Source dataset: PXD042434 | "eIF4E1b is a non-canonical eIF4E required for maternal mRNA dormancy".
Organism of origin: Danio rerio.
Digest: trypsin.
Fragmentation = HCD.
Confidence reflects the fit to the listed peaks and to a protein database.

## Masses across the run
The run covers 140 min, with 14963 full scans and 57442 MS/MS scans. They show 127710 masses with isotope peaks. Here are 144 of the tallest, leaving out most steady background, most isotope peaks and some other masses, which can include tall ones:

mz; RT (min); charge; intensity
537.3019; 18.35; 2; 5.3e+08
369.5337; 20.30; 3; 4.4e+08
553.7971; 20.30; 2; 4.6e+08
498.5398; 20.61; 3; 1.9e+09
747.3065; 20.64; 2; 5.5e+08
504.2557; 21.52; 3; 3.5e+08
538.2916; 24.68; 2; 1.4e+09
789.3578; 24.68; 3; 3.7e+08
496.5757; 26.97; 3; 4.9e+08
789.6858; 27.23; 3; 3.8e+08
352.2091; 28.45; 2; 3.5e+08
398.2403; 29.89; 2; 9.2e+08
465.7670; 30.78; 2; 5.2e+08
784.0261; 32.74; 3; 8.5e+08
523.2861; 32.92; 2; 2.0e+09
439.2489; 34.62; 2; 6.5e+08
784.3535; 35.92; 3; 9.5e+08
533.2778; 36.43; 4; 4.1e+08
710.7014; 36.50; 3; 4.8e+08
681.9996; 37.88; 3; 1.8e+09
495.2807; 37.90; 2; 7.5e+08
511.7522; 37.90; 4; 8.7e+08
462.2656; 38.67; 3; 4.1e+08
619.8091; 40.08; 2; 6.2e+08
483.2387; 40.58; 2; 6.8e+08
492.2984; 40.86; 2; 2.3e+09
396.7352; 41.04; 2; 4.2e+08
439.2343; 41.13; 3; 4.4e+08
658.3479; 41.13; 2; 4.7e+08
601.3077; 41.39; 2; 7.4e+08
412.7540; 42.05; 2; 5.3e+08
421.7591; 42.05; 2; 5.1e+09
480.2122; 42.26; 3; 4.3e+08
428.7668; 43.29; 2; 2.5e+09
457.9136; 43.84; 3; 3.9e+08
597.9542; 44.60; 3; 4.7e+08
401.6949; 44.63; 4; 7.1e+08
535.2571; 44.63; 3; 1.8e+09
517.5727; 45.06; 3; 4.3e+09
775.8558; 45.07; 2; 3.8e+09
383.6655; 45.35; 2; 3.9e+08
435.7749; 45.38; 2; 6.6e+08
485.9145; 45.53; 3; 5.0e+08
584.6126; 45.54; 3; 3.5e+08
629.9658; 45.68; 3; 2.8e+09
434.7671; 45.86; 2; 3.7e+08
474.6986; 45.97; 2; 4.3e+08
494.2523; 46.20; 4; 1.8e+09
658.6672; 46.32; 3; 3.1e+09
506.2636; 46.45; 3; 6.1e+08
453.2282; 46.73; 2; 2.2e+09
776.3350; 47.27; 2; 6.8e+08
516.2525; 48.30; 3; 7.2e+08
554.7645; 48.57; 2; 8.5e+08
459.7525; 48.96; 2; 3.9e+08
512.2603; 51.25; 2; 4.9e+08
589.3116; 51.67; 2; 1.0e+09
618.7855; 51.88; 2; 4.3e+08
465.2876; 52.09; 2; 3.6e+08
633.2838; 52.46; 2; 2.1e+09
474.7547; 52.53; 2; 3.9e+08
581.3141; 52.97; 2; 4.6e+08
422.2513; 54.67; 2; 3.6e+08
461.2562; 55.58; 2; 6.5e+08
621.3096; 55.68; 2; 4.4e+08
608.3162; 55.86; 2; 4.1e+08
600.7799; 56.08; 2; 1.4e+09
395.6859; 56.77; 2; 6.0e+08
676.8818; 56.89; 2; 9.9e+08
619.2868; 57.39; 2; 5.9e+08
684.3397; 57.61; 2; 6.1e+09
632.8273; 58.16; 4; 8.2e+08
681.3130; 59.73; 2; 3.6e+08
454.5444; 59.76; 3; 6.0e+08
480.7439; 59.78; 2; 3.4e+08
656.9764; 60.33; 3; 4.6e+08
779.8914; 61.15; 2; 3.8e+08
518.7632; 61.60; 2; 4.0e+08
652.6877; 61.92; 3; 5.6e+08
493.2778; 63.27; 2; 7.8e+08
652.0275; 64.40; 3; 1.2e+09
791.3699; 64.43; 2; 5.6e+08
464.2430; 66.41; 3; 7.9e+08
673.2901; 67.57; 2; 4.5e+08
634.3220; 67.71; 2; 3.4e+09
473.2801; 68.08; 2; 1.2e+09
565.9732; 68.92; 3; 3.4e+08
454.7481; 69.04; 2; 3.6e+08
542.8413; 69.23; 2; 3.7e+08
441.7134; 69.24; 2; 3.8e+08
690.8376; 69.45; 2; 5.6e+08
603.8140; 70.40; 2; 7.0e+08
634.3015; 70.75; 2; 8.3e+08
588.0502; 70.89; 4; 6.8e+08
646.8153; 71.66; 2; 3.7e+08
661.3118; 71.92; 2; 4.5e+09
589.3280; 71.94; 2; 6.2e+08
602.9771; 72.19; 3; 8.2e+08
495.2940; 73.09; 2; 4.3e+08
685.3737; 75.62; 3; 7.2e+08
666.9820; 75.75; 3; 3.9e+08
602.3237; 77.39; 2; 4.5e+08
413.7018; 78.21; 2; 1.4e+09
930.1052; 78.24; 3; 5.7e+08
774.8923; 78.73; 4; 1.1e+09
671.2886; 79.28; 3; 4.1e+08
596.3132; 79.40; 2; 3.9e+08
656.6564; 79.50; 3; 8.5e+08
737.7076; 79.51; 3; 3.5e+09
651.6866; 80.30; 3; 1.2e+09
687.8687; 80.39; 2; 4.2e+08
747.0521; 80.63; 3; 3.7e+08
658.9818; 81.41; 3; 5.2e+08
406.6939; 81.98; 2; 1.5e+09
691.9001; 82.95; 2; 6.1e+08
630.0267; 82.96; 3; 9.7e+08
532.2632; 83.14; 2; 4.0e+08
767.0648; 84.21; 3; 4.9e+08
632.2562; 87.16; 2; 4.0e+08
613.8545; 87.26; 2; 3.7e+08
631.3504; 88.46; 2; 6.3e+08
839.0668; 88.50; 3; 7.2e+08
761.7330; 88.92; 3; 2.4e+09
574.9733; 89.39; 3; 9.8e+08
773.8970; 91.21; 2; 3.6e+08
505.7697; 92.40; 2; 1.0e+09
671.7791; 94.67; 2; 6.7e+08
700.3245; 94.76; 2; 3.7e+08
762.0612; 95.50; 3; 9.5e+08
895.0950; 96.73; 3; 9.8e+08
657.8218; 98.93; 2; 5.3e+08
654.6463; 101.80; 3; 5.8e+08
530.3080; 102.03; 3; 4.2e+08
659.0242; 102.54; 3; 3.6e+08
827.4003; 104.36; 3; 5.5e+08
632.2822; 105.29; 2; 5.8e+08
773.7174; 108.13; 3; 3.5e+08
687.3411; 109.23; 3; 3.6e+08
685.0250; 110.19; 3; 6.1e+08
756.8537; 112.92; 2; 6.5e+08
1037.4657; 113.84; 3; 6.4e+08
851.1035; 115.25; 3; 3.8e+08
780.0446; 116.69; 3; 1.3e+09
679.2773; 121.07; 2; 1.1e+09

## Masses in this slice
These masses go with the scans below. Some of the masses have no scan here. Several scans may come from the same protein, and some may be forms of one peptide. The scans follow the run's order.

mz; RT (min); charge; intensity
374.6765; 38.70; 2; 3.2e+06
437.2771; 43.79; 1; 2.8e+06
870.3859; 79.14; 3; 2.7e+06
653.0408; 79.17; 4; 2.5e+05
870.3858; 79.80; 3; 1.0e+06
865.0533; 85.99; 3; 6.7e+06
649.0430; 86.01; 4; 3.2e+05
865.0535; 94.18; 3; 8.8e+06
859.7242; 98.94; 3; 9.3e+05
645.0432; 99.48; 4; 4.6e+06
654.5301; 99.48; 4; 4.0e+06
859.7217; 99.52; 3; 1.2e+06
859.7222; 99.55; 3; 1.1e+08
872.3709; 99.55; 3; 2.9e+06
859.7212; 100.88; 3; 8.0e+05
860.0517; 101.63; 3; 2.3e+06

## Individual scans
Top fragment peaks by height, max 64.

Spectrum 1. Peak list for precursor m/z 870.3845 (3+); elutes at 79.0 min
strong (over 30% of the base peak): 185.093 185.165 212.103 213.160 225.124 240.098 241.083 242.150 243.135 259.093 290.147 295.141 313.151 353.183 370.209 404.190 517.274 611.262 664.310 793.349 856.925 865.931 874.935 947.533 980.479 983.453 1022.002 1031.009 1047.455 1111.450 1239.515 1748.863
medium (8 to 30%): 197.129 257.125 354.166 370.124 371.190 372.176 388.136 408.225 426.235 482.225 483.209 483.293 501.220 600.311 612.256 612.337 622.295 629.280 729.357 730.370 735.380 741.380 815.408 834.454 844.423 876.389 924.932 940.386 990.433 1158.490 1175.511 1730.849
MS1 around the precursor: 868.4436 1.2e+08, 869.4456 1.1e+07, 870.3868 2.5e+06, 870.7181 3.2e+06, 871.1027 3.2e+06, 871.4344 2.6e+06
Peaks accounted for: 290.147: y2 +DR; 404.190: y3 +N; 517.274: y4 +L; 664.310: y5 +M(ox); 793.349: y6 +E; 940.386: y7 +M(ox); 1111.450: y9 +GN; 1239.515: y10 +Q; 242.150: b2 +IQ; 370.209: b3 +Q; 483.293: b4 +L; 612.337: b5 +E; 741.380: b6 +E; 600.311: y5-CH4SO; 729.357: y6-CH4SO; 876.389: y7-CH4SO; 990.433: y8-CH4SO; 1047.455: y9-CH4SO; 1175.511: y10-CH4SO; 225.124: b2-NH3; 353.183: b3-NH3; 354.166: LEE-H2O internal; 370.124: EEE-H2O internal; 371.190: QLE internal; 372.176: LEE internal; 388.136: EEE internal; 501.220: LEEE internal
Matches:
1. IQQLEEELEEEQGNM(ox)EM(ox)LNDR, 0.99
Source protein: Myosin-11a isoform X1 (myh11a, A0A8M9QFE6)

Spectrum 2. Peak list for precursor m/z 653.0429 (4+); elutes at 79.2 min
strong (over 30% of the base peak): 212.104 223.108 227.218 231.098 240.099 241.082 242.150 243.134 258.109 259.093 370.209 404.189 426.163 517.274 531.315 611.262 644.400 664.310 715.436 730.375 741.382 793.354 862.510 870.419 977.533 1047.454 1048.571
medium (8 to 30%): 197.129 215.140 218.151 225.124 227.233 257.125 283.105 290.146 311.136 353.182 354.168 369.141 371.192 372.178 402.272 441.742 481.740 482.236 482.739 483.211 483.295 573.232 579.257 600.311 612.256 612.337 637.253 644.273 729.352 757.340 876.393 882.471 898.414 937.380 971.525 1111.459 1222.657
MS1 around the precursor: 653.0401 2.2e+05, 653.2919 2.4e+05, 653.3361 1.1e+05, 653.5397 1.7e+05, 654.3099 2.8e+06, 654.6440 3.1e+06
Same neutral mass as scan 1, in a different charge state and at about the same time. Shared peaks include that scan's b5, b6, y2, y3, y4, y5, y6 and y9.
Peaks accounted for: 290.146: y2 +DR; 404.189: y3 +N; 517.274: y4 +L; 664.310: y5 +M(ox); 793.354: y6 +E; 1111.459: y9 +GNM(ox); 242.150: b2 +IQ; 370.209: b3 +Q; 483.295: b4 +L; 612.337: b5 +E; 741.382: b6 +E; 870.419: b7 +E; 600.311: y5-CH4SO; 729.352: y6-CH4SO; 876.393: y7-CH4SO; 1047.454: y9-CH4SO; 611.262: y10-H2O++; 225.124: b2-NH3; 353.182: b3-NH3; 354.168: LEE-H2O internal; 371.192: QLE internal; 372.178: LEE internal
Matches:
1. IQQLEEELEEEQGNM(ox)EM(ox)LNDR, 0.99
Source protein: Myosin-11a isoform X1 (myh11a, A0A8M9QFE6)

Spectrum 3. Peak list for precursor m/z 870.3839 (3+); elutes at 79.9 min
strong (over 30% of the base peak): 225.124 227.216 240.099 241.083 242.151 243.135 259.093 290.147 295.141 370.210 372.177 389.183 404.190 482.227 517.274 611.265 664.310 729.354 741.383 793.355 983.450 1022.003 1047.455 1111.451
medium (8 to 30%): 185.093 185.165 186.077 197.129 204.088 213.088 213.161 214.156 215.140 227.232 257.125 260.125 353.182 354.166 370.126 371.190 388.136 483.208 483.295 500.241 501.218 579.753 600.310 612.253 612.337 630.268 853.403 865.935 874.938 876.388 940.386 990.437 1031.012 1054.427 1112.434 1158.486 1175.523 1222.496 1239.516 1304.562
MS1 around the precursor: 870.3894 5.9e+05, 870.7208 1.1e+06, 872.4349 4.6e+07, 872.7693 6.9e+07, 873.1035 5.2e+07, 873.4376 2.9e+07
The same precursor as scan 1. Shared peaks include scan 1's y2, y3, y4, y5, y6, y7, y9 and y10.
Peaks accounted for: 290.147: y2 +DR; 404.190: y3 +N; 517.274: y4 +L; 664.310: y5 +M(ox); 793.355: y6 +E; 940.386: y7 +M(ox); 1054.427: y8 +N; 1111.451: y9 +G; 1239.516: y10 +Q; 242.151: b2 +IQ; 370.210: b3 +Q; 483.295: b4 +L; 612.337: b5 +E; 741.383: b6 +E; 600.310: y5-CH4SO; 729.354: y6-CH4SO; 876.388: y7-CH4SO; 990.437: y8-CH4SO; 1047.455: y9-CH4SO; 1222.496: y10-NH3; 1304.562: y11-CH4SO; 225.124: b2-NH3; 353.182: b3-NH3; 853.403: b7-NH3; 214.156: a2; 354.166: LEE-H2O internal; 370.126: EEE-H2O internal; 372.177: LEE internal; 388.136: EEE internal; 501.218: LEEE internal
Matches:
1. IQQLEEELEEEQGNM(ox)EM(ox)LNDR, 0.99
Source protein: Myosin-11a isoform X1 (myh11a, A0A8M9QFE6)

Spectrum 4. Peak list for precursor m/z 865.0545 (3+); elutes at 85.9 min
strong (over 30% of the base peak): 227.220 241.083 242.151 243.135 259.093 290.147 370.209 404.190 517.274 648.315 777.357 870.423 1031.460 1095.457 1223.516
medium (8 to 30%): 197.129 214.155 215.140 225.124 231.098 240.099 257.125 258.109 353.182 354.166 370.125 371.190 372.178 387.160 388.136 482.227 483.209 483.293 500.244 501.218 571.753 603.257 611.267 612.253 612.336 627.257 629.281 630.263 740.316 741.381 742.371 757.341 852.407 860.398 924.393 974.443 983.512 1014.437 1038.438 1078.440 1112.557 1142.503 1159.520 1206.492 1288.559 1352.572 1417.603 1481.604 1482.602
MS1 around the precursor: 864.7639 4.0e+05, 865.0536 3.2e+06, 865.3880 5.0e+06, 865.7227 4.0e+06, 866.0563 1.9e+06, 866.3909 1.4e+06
Against scan 3, this peptide measures about 15.99 Da lighter. Recurring here: scan 3's b2, b3, b4, b5, b6, y2, y3 and y4. Shifted by that mass: scan 3's y5 to 648.315, y6 to 777.357, y7 to 924.393, y8 to 1038.438, y9 to 1095.457.
Peaks accounted for: 290.147: y2 +DR; 404.190: y3 +N; 517.274: y4 +L; 648.315: y5 +M; 777.357: y6 +E; 924.393: y7 +M(ox); 1038.438: y8 +N; 1095.457: y9 +G; 1223.516: y10 +Q; 1352.572: y11 +E; 1481.604: y12 +E; 242.151: b2 +IQ; 370.209: b3 +Q; 483.293: b4 +L; 612.336: b5 +E; 741.381: b6 +E; 870.423: b7 +E; 983.512: b8 +L; 1112.557: b9 +E; 387.160: y3-NH3; 500.244: y4-NH3; 860.398: y7-CH4SO; 974.443: y8-CH4SO; 1031.460: y9-CH4SO; 1078.440: y9-NH3; 1159.520: y10-CH4SO; 1206.492: y10-NH3; 603.257: y10-H2O++; 1288.559: y11-CH4SO; 1417.603: y12-CH4SO; 225.124: b2-NH3; 353.182: b3-NH3; 852.407: b7-H2O; 214.155: a2; 215.140: LE-CO internal; 231.098: EE-CO internal; 240.099: EQ-H2O internal; 241.083: EE-H2O internal; 243.135: LE internal; 257.125: QQ internal; 258.109: EQ internal; 259.093: EE internal; 354.166: LEE-H2O internal; 370.125: EEE-H2O internal; 372.178: LEE internal; 388.136: EEE internal; 501.218: LEEE internal; 1482.602: y12 isotope
Matches:
1. IQQLEEELEEEQGNM(ox)EMLNDR, 0.99
Source protein: Myosin-11a isoform X1 (myh11a, A0A8M9QFE6)

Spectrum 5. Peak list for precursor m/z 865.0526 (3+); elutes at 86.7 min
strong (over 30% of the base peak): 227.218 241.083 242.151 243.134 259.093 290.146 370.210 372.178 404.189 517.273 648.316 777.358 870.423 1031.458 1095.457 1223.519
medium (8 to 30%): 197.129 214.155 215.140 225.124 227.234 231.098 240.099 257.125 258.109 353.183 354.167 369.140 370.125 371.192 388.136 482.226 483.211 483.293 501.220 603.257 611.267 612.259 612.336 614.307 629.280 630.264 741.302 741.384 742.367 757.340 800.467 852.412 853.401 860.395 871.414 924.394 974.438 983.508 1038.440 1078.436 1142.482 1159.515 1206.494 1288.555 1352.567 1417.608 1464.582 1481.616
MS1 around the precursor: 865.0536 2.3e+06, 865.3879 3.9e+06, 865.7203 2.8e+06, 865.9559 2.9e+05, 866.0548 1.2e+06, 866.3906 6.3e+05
The same precursor as scan 4. Shared peaks include scan 4's y5, y6, y7, y8, y9, y10, y11 and y12.
Peaks accounted for: 290.146: y2 +DR; 404.189: y3 +N; 517.273: y4 +L; 648.316: y5 +M; 777.358: y6 +E; 924.394: y7 +M(ox); 1038.440: y8 +N; 1095.457: y9 +G; 1223.519: y10 +Q; 612.259: y10++; 1352.567: y11 +E; 1481.616: y12 +E; 741.302: y12++; 242.151: b2 +IQ; 370.210: b3 +Q; 483.293: b4 +L; 612.336: b5 +E; 741.384: b6 +E; 870.423: b7 +E; 983.508: b8 +L; 860.395: y7-CH4SO; 974.438: y8-CH4SO; 1031.458: y9-CH4SO; 1078.436: y9-NH3; 1159.515: y10-CH4SO; 1206.494: y10-NH3; 603.257: y10-H2O++; 1288.555: y11-CH4SO; 1417.608: y12-CH4SO; 1464.582: y12-NH3; 225.124: b2-NH3; 353.183: b3-NH3; 852.412: b7-H2O; 853.401: b7-NH3; 214.155: a2; 215.140: LE-CO internal; 231.098: EE-CO internal; 240.099: EQ-H2O internal; 241.083: EE-H2O internal; 243.134: LE internal; 257.125: QQ internal; 258.109: EQ internal; 259.093: EE internal; 354.167: LEE-H2O internal; 370.125: EEE-H2O internal; 371.192: QLE internal; 372.178: LEE internal; 388.136: EEE internal; 501.220: LEEE internal
Matches:
1. IQQLEEELEEEQGNM(ox)EMLNDR, 0.99
Source protein: Myosin-11a isoform X1 (myh11a, A0A8M9QFE6)

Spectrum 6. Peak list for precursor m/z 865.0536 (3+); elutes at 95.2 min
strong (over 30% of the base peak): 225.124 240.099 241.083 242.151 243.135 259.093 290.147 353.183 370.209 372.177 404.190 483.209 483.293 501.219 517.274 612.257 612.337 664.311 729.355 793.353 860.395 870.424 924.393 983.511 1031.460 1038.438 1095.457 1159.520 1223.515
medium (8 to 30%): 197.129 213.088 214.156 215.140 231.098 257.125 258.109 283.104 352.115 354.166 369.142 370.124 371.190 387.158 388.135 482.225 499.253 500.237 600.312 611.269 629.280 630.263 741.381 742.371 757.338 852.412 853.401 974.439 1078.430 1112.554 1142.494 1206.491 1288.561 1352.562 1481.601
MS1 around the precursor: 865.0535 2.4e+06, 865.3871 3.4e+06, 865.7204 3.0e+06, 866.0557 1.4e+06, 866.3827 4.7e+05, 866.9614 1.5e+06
The same precursor as scan 4, but 9 min later. A modification may sit on another residue here, which would move the fragments between the two sites. Recurring here: that scan's y3, y4, y7, y8, y9, y10, y11 and y12.
Peaks accounted for: 290.147: y2 +DR; 404.190: y3 +N; 517.274: y4 +L; 664.311: y5 +M(ox); 793.353: y6 +E; 924.393: y7 +M; 1038.438: y8 +N; 1095.457: y9 +G; 1223.515: y10 +Q; 612.257: y10++; 1352.562: y11 +E; 1481.601: y12 +E; 242.151: b2 +IQ; 370.209: b3 +Q; 483.293: b4 +L; 612.337: b5 +E; 741.381: b6 +E; 870.424: b7 +E; 983.511: b8 +L; 1112.554: b9 +E; 600.312: y5-CH4SO; 729.355: y6-CH4SO; 860.395: y7-CH4SO; 974.439: y8-CH4SO; 1031.460: y9-CH4SO; 1078.430: y9-NH3; 1159.520: y10-CH4SO; 1206.491: y10-NH3; 1288.561: y11-CH4SO; 225.124: b2-NH3; 353.183: b3-NH3; 852.412: b7-H2O; 853.401: b7-NH3; 214.156: a2; 215.140: LE-CO internal; 231.098: EE-CO internal; 240.099: EQ-H2O internal; 241.083: EE-H2O internal; 243.135: LE internal; 257.125: QQ internal; 258.109: EQ internal; 259.093: EE internal; 354.166: LEE-H2O internal; 370.124: EEE-H2O internal; 372.177: LEE internal; 388.135: EEE internal; 499.253: QQLE internal; 500.237: QLEE internal; 501.219: LEEE internal
Matches:
1. IQQLEEELEEEQGNMEM(ox)LNDR, 0.99
Source protein: Myosin-11a isoform X1 (myh11a, A0A8M9QFE6)

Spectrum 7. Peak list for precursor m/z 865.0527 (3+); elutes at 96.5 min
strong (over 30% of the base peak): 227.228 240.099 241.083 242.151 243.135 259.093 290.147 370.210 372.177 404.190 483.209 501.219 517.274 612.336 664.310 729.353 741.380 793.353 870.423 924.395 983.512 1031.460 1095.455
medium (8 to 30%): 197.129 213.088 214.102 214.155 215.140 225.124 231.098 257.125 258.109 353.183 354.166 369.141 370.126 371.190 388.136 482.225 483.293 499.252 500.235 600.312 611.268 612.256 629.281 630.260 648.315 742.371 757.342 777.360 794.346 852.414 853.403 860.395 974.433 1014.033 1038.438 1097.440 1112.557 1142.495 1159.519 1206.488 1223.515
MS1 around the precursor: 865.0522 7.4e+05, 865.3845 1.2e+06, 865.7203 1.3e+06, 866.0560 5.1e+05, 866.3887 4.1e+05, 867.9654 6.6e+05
The same precursor as scan 5, but 10 min later. A modification may sit on another residue here, which would move the fragments between the two sites. Recurring here: scan 5's b8, y2, y3, y4, y7, y8, y9 and y10.
Peaks accounted for: 290.147: y2 +DR; 404.190: y3 +N; 517.274: y4 +L; 664.310: y5 +M(ox); 793.353: y6 +E; 924.395: y7 +M; 1038.438: y8 +N; 1095.455: y9 +G; 1223.515: y10 +Q; 242.151: b2 +IQ; 370.210: b3 +Q; 483.293: b4 +L; 612.336: b5 +E; 741.380: b6 +E; 870.423: b7 +E; 983.512: b8 +L; 1112.557: b9 +E; 600.312: y5-CH4SO; 729.353: y6-CH4SO; 860.395: y7-CH4SO; 974.433: y8-CH4SO; 1031.460: y9-CH4SO; 1159.519: y10-CH4SO; 1206.488: y10-NH3; 225.124: b2-NH3; 353.183: b3-NH3; 852.414: b7-H2O; 853.403: b7-NH3; 214.155: a2; 215.140: LE-CO internal; 231.098: EE-CO internal; 240.099: EQ-H2O internal; 241.083: EE-H2O internal; 243.135: LE internal; 257.125: QQ internal; 258.109: EQ internal; 259.093: EE internal; 354.166: LEE-H2O internal; 370.126: EEE-H2O internal; 372.177: LEE internal; 388.136: EEE internal; 499.252: QQLE internal; 500.235: QLEE internal; 501.219: LEEE internal
Matches:
1. IQQLEEELEEEQGNMEM(ox)LNDR, 0.90
2. IQQLEEELEEEQGNM(ox)EMLNDR, 0.10
The site of the modification is ambiguous.
Source protein: Myosin-11a isoform X1 (myh11a, A0A8M9QFE6)

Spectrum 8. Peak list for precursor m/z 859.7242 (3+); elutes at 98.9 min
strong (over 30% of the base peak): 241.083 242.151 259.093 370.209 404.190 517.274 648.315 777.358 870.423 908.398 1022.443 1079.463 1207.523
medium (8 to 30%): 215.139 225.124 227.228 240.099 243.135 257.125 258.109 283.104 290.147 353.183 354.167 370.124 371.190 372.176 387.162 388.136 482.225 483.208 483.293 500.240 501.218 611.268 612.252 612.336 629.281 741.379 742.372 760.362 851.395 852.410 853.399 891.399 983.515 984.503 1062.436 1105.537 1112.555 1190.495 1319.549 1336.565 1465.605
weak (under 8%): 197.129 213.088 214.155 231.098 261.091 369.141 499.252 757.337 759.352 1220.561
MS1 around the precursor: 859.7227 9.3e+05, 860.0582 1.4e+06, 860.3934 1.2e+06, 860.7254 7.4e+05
Against scan 5, the neutral mass is about 15.99 Da lighter. The peaks in common include scan 5's b6, b7, b8, y2, y3, y4, y5 and y6. Shifted by that mass: that scan's y7 to 908.398, y8 to 1022.443, y9 to 1079.463, y10 to 1207.523, y11 to 1336.565.
Peaks accounted for: 290.147: y2 +DR; 404.190: y3 +N; 517.274: y4 +L; 648.315: y5 +M; 777.358: y6 +E; 908.398: y7 +M; 1022.443: y8 +N; 1079.463: y9 +G; 1207.523: y10 +Q; 1336.565: y11 +E; 1465.605: y12 +E; 242.151: b2 +IQ; 370.209: b3 +Q; 483.293: b4 +L; 612.336: b5 +E; 741.379: b6 +E; 870.423: b7 +E; 983.515: b8 +L; 1112.555: b9 +E; 387.162: y3-NH3; 759.352: y6-H2O; 1062.436: y9-NH3; 1190.495: y10-NH3; 1319.549: y11-NH3; 225.124: b2-NH3; 353.183: b3-NH3; 852.410: b7-H2O; 853.399: b7-NH3; 214.155: a2; 215.139: LE-CO internal; 231.098: EE-CO internal; 240.099: EQ-H2O internal; 241.083: EE-H2O internal; 243.135: LE internal; 257.125: QQ internal; 258.109: EQ internal; 259.093: EE internal; 261.091: ME internal; 354.167: LEE-H2O internal; 370.124: EEE-H2O internal; 371.190: QLE internal; 372.176: LEE internal; 388.136: EEE internal; 499.252: QQLE internal; 500.240: QLEE internal; 501.218: LEEE internal
Matches:
1. IQQLEEELEEEQGNMEMLNDR, 0.99
Source protein: Myosin-11a isoform X1 (myh11a, A0A8M9QFE6)

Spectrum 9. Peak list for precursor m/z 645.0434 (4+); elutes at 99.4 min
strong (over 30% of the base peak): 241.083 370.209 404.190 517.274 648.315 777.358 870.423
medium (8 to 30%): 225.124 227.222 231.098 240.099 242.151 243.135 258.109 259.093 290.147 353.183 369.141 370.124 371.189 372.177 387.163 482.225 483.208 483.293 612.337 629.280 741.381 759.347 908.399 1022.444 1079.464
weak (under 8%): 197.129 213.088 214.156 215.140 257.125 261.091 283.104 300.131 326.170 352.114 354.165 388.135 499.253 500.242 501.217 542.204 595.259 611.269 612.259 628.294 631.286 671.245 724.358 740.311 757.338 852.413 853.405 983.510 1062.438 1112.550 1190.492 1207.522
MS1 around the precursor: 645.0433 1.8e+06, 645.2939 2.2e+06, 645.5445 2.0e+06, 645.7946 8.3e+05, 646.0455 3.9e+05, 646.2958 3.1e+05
Same neutral mass as scan 8, at another charge and at about the same time. Shared peaks include that scan's y3, y4, y5, y6, y7, y8, y9 and y10.
Peaks accounted for: 290.147: y2 +DR; 404.190: y3 +N; 517.274: y4 +L; 648.315: y5 +M; 777.358: y6 +E; 908.399: y7 +M; 1022.444: y8 +N; 1079.464: y9 +G; 1207.522: y10 +Q; 242.151: b2 +IQ; 370.209: b3 +Q; 483.293: b4 +L; 612.337: b5 +E; 741.381: b6 +E; 870.423: b7 +E; 983.510: b8 +L; 1112.550: b9 +E; 387.163: y3-NH3; 631.286: y5-NH3; 759.347: y6-H2O; 1062.438: y9-NH3; 1190.492: y10-NH3; 595.259: y10-H2O++; 225.124: b2-NH3; 353.183: b3-NH3; 724.358: b6-NH3; 852.413: b7-H2O; 214.156: a2; 215.140: LE-CO internal; 231.098: EE-CO internal; 240.099: EQ-H2O internal; 241.083: EE-H2O internal; 243.135: LE internal; 257.125: QQ internal; 258.109: EQ internal; 259.093: EE internal; 261.091: ME internal; 300.131: QGN internal; 354.165: LEE-H2O internal; 370.124: EEE-H2O internal; 372.177: LEE internal; 388.135: EEE internal; 499.253: QQLE internal; 501.217: LEEE internal
Matches:
1. IQQLEEELEEEQGNMEMLNDR, 0.99
Source protein: Myosin-11a isoform X1 (myh11a, A0A8M9QFE6)

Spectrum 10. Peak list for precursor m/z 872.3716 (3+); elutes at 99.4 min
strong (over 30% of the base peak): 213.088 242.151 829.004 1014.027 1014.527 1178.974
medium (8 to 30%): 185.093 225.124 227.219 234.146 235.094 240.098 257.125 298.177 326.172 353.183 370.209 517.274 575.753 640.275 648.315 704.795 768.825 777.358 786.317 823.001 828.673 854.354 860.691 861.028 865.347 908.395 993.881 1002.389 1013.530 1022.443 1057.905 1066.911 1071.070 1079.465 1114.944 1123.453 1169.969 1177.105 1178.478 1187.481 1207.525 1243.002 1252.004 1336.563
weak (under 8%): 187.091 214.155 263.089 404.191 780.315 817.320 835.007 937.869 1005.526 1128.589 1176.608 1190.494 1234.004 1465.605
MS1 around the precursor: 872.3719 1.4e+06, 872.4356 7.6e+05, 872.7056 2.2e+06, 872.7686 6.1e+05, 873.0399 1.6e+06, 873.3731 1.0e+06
Against scan 8, this peptide measures about 37.94 Da heavier. The peaks in common include scan 8's y5, y6, y7, y8, y9, y10, y11 and y12.
Peaks accounted for: 404.191: y3 +NDR; 517.274: y4 +L; 648.315: y5 +M; 777.358: y6 +E; 908.395: y7 +M; 1022.443: y8 +N; 1079.465: y9 +G; 1207.525: y10 +Q; 1336.563: y11 +E; 1465.605: y12 +E; 937.869: y15++ +E(ca)LE; 1002.389: y16++ +E; 1066.911: y17++ +E; 1123.453: y18++ +L; 1187.481: y19++ +Q; 242.151: b2 +IQ; 370.209: b3 +Q; 1190.494: y10-NH3; 993.881: y16-NH3++; 1057.905: y17-H2O++; 1114.944: y18-NH3++; 1178.478: y19-H2O++; 1178.974: y19-NH3++; 1243.002: y20-NH3++; 225.124: b2-NH3; 353.183: b3-NH3; 214.155: a2; 257.125: QQ internal
Matches:
1. IQQLEEELEEEQGNMEMLNDR plus a calcium ion in place of two protons (+37.947 Da), site not determined, 0.90
Source protein: Myosin-11a isoform X1 (myh11a, A0A8M9QFE6)

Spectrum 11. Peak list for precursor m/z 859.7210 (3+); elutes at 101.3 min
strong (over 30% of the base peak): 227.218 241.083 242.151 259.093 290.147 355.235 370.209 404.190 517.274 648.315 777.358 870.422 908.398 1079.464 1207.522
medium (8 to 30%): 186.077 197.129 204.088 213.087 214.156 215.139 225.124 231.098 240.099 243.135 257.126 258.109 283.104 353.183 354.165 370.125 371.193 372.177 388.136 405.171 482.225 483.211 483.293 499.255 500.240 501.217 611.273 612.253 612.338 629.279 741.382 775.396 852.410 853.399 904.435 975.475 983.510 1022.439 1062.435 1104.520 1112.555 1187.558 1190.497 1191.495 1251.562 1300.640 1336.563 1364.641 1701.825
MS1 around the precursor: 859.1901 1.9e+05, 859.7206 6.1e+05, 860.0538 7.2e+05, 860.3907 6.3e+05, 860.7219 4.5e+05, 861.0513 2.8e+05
The same neutral mass as scan 9, at another charge, but 2 min later. Shared peaks include that scan's y3, y4, y5, y6, y7, y8, y9 and y10.
Peaks accounted for: 290.147: y2 +DR; 404.190: y3 +N; 517.274: y4 +L; 648.315: y5 +M; 777.358: y6 +E; 908.398: y7 +M; 1022.439: y8 +N; 1079.464: y9 +G; 1207.522: y10 +Q; 1336.563: y11 +E; 242.151: b2 +IQ; 370.209: b3 +Q; 483.293: b4 +L; 612.338: b5 +E; 741.382: b6 +E; 870.422: b7 +E; 983.510: b8 +L; 1112.555: b9 +E; 1062.435: y9-NH3; 1190.497: y10-NH3; 225.124: b2-NH3; 353.183: b3-NH3; 852.410: b7-H2O; 853.399: b7-NH3; 214.156: a2; 215.139: LE-CO internal; 231.098: EE-CO internal; 240.099: EQ-H2O internal; 241.083: EE-H2O internal; 243.135: LE internal; 257.126: QQ internal; 258.109: EQ internal; 259.093: EE internal; 354.165: LEE-H2O internal; 370.125: EEE-H2O internal; 371.193: QLE internal; 372.177: LEE internal; 388.136: EEE internal; 499.255: QQLE internal; 500.240: QLEE internal; 501.217: LEEE internal; 1191.495: y10-NH3 isotope
Matches:
1. IQQLEEELEEEQGNMEMLNDR, 0.99
Source protein: Myosin-11a isoform X1 (myh11a, A0A8M9QFE6)

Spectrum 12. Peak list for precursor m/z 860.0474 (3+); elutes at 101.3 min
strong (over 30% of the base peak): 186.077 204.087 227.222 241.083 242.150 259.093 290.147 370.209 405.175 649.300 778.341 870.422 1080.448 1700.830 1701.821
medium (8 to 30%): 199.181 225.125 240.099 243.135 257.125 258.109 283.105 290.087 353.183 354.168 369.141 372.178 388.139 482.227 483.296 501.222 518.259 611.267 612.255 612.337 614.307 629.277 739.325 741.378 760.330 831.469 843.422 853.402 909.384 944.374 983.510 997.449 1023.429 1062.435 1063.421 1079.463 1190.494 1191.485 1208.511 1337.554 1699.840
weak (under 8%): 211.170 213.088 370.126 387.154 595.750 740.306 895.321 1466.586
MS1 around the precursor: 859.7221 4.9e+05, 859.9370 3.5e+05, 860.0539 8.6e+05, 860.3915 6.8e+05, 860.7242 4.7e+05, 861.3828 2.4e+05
Compared with scan 8, this peptide measures about 0.97 Da heavier. The peaks in common include that scan's b2, b3, b4, b5, b6, b7, b8 and y2. Shifted by that mass: that scan's y5 to 649.300, y6 to 778.341, y7 to 909.384, y8 to 1023.429, y9 to 1080.448.
Peaks accounted for: 290.147: y2 +DR; 405.175: y3 +N(deam); 518.259: y4 +L; 649.300: y5 +M; 778.341: y6 +E; 909.384: y7 +M; 1023.429: y8 +N; 1080.448: y9 +G; 1208.511: y10 +Q; 1337.554: y11 +E; 1466.586: y12 +E; 242.150: b2 +IQ; 370.209: b3 +Q; 483.296: b4 +L; 612.337: b5 +E; 741.378: b6 +E; 870.422: b7 +E; 983.510: b8 +L; 760.330: y6-H2O; 1062.435: y9-H2O; 1063.421: y9-NH3; 1190.494: y10-H2O; 1191.485: y10-NH3; 595.750: y10-H2O++; 225.125: b2-NH3; 353.183: b3-NH3; 853.402: b7-NH3; 240.099: EQ-H2O internal; 241.083: EE-H2O internal; 243.135: LE internal; 257.125: QQ internal; 258.109: EQ internal; 259.093: EE internal; 354.168: LEE-H2O internal; 369.141: EEQ-H2O internal; 370.126: EEE-H2O internal; 372.178: LEE internal; 387.154: EEQ internal; 388.139: EEE internal; 501.222: LEEE internal
Matches:
1. IQQLEEELEEEQGNMEMLN(deam)DR, 0.99
Source protein: Myosin-11a isoform X1 (myh11a, A0A8M9QFE6)

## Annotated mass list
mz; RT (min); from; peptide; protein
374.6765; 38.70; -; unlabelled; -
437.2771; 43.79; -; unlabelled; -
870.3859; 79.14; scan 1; IQQLEEELEEEQGNM(ox)EM(ox)LNDR; myh11a
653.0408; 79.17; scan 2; IQQLEEELEEEQGNM(ox)EM(ox)LNDR; myh11a
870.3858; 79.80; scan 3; IQQLEEELEEEQGNM(ox)EM(ox)LNDR; myh11a
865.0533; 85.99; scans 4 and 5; IQQLEEELEEEQGNM(ox)EMLNDR; myh11a
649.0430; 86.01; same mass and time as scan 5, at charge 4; IQQLEEELEEEQGNM(ox)EMLNDR; myh11a
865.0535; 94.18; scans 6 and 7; IQQLEEELEEEQGNMEM(ox)LNDR; myh11a
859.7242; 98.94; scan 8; IQQLEEELEEEQGNMEMLNDR; myh11a
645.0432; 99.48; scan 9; IQQLEEELEEEQGNMEMLNDR; myh11a
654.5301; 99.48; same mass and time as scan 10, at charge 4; IQQLEEELEEEQGNMEMLNDR + a calcium ion in place of two protons (+37.947 Da) (site open); myh11a
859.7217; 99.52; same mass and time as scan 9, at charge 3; IQQLEEELEEEQGNMEMLNDR; myh11a
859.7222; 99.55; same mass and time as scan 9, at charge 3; IQQLEEELEEEQGNMEMLNDR; myh11a
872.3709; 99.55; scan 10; IQQLEEELEEEQGNMEMLNDR and a calcium ion in place of two protons (+37.947 Da), position not fixed by the fragments; myh11a
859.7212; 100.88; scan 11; IQQLEEELEEEQGNMEMLNDR; myh11a
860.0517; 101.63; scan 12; IQQLEEELEEEQGNMEMLN(deam)DR; myh11a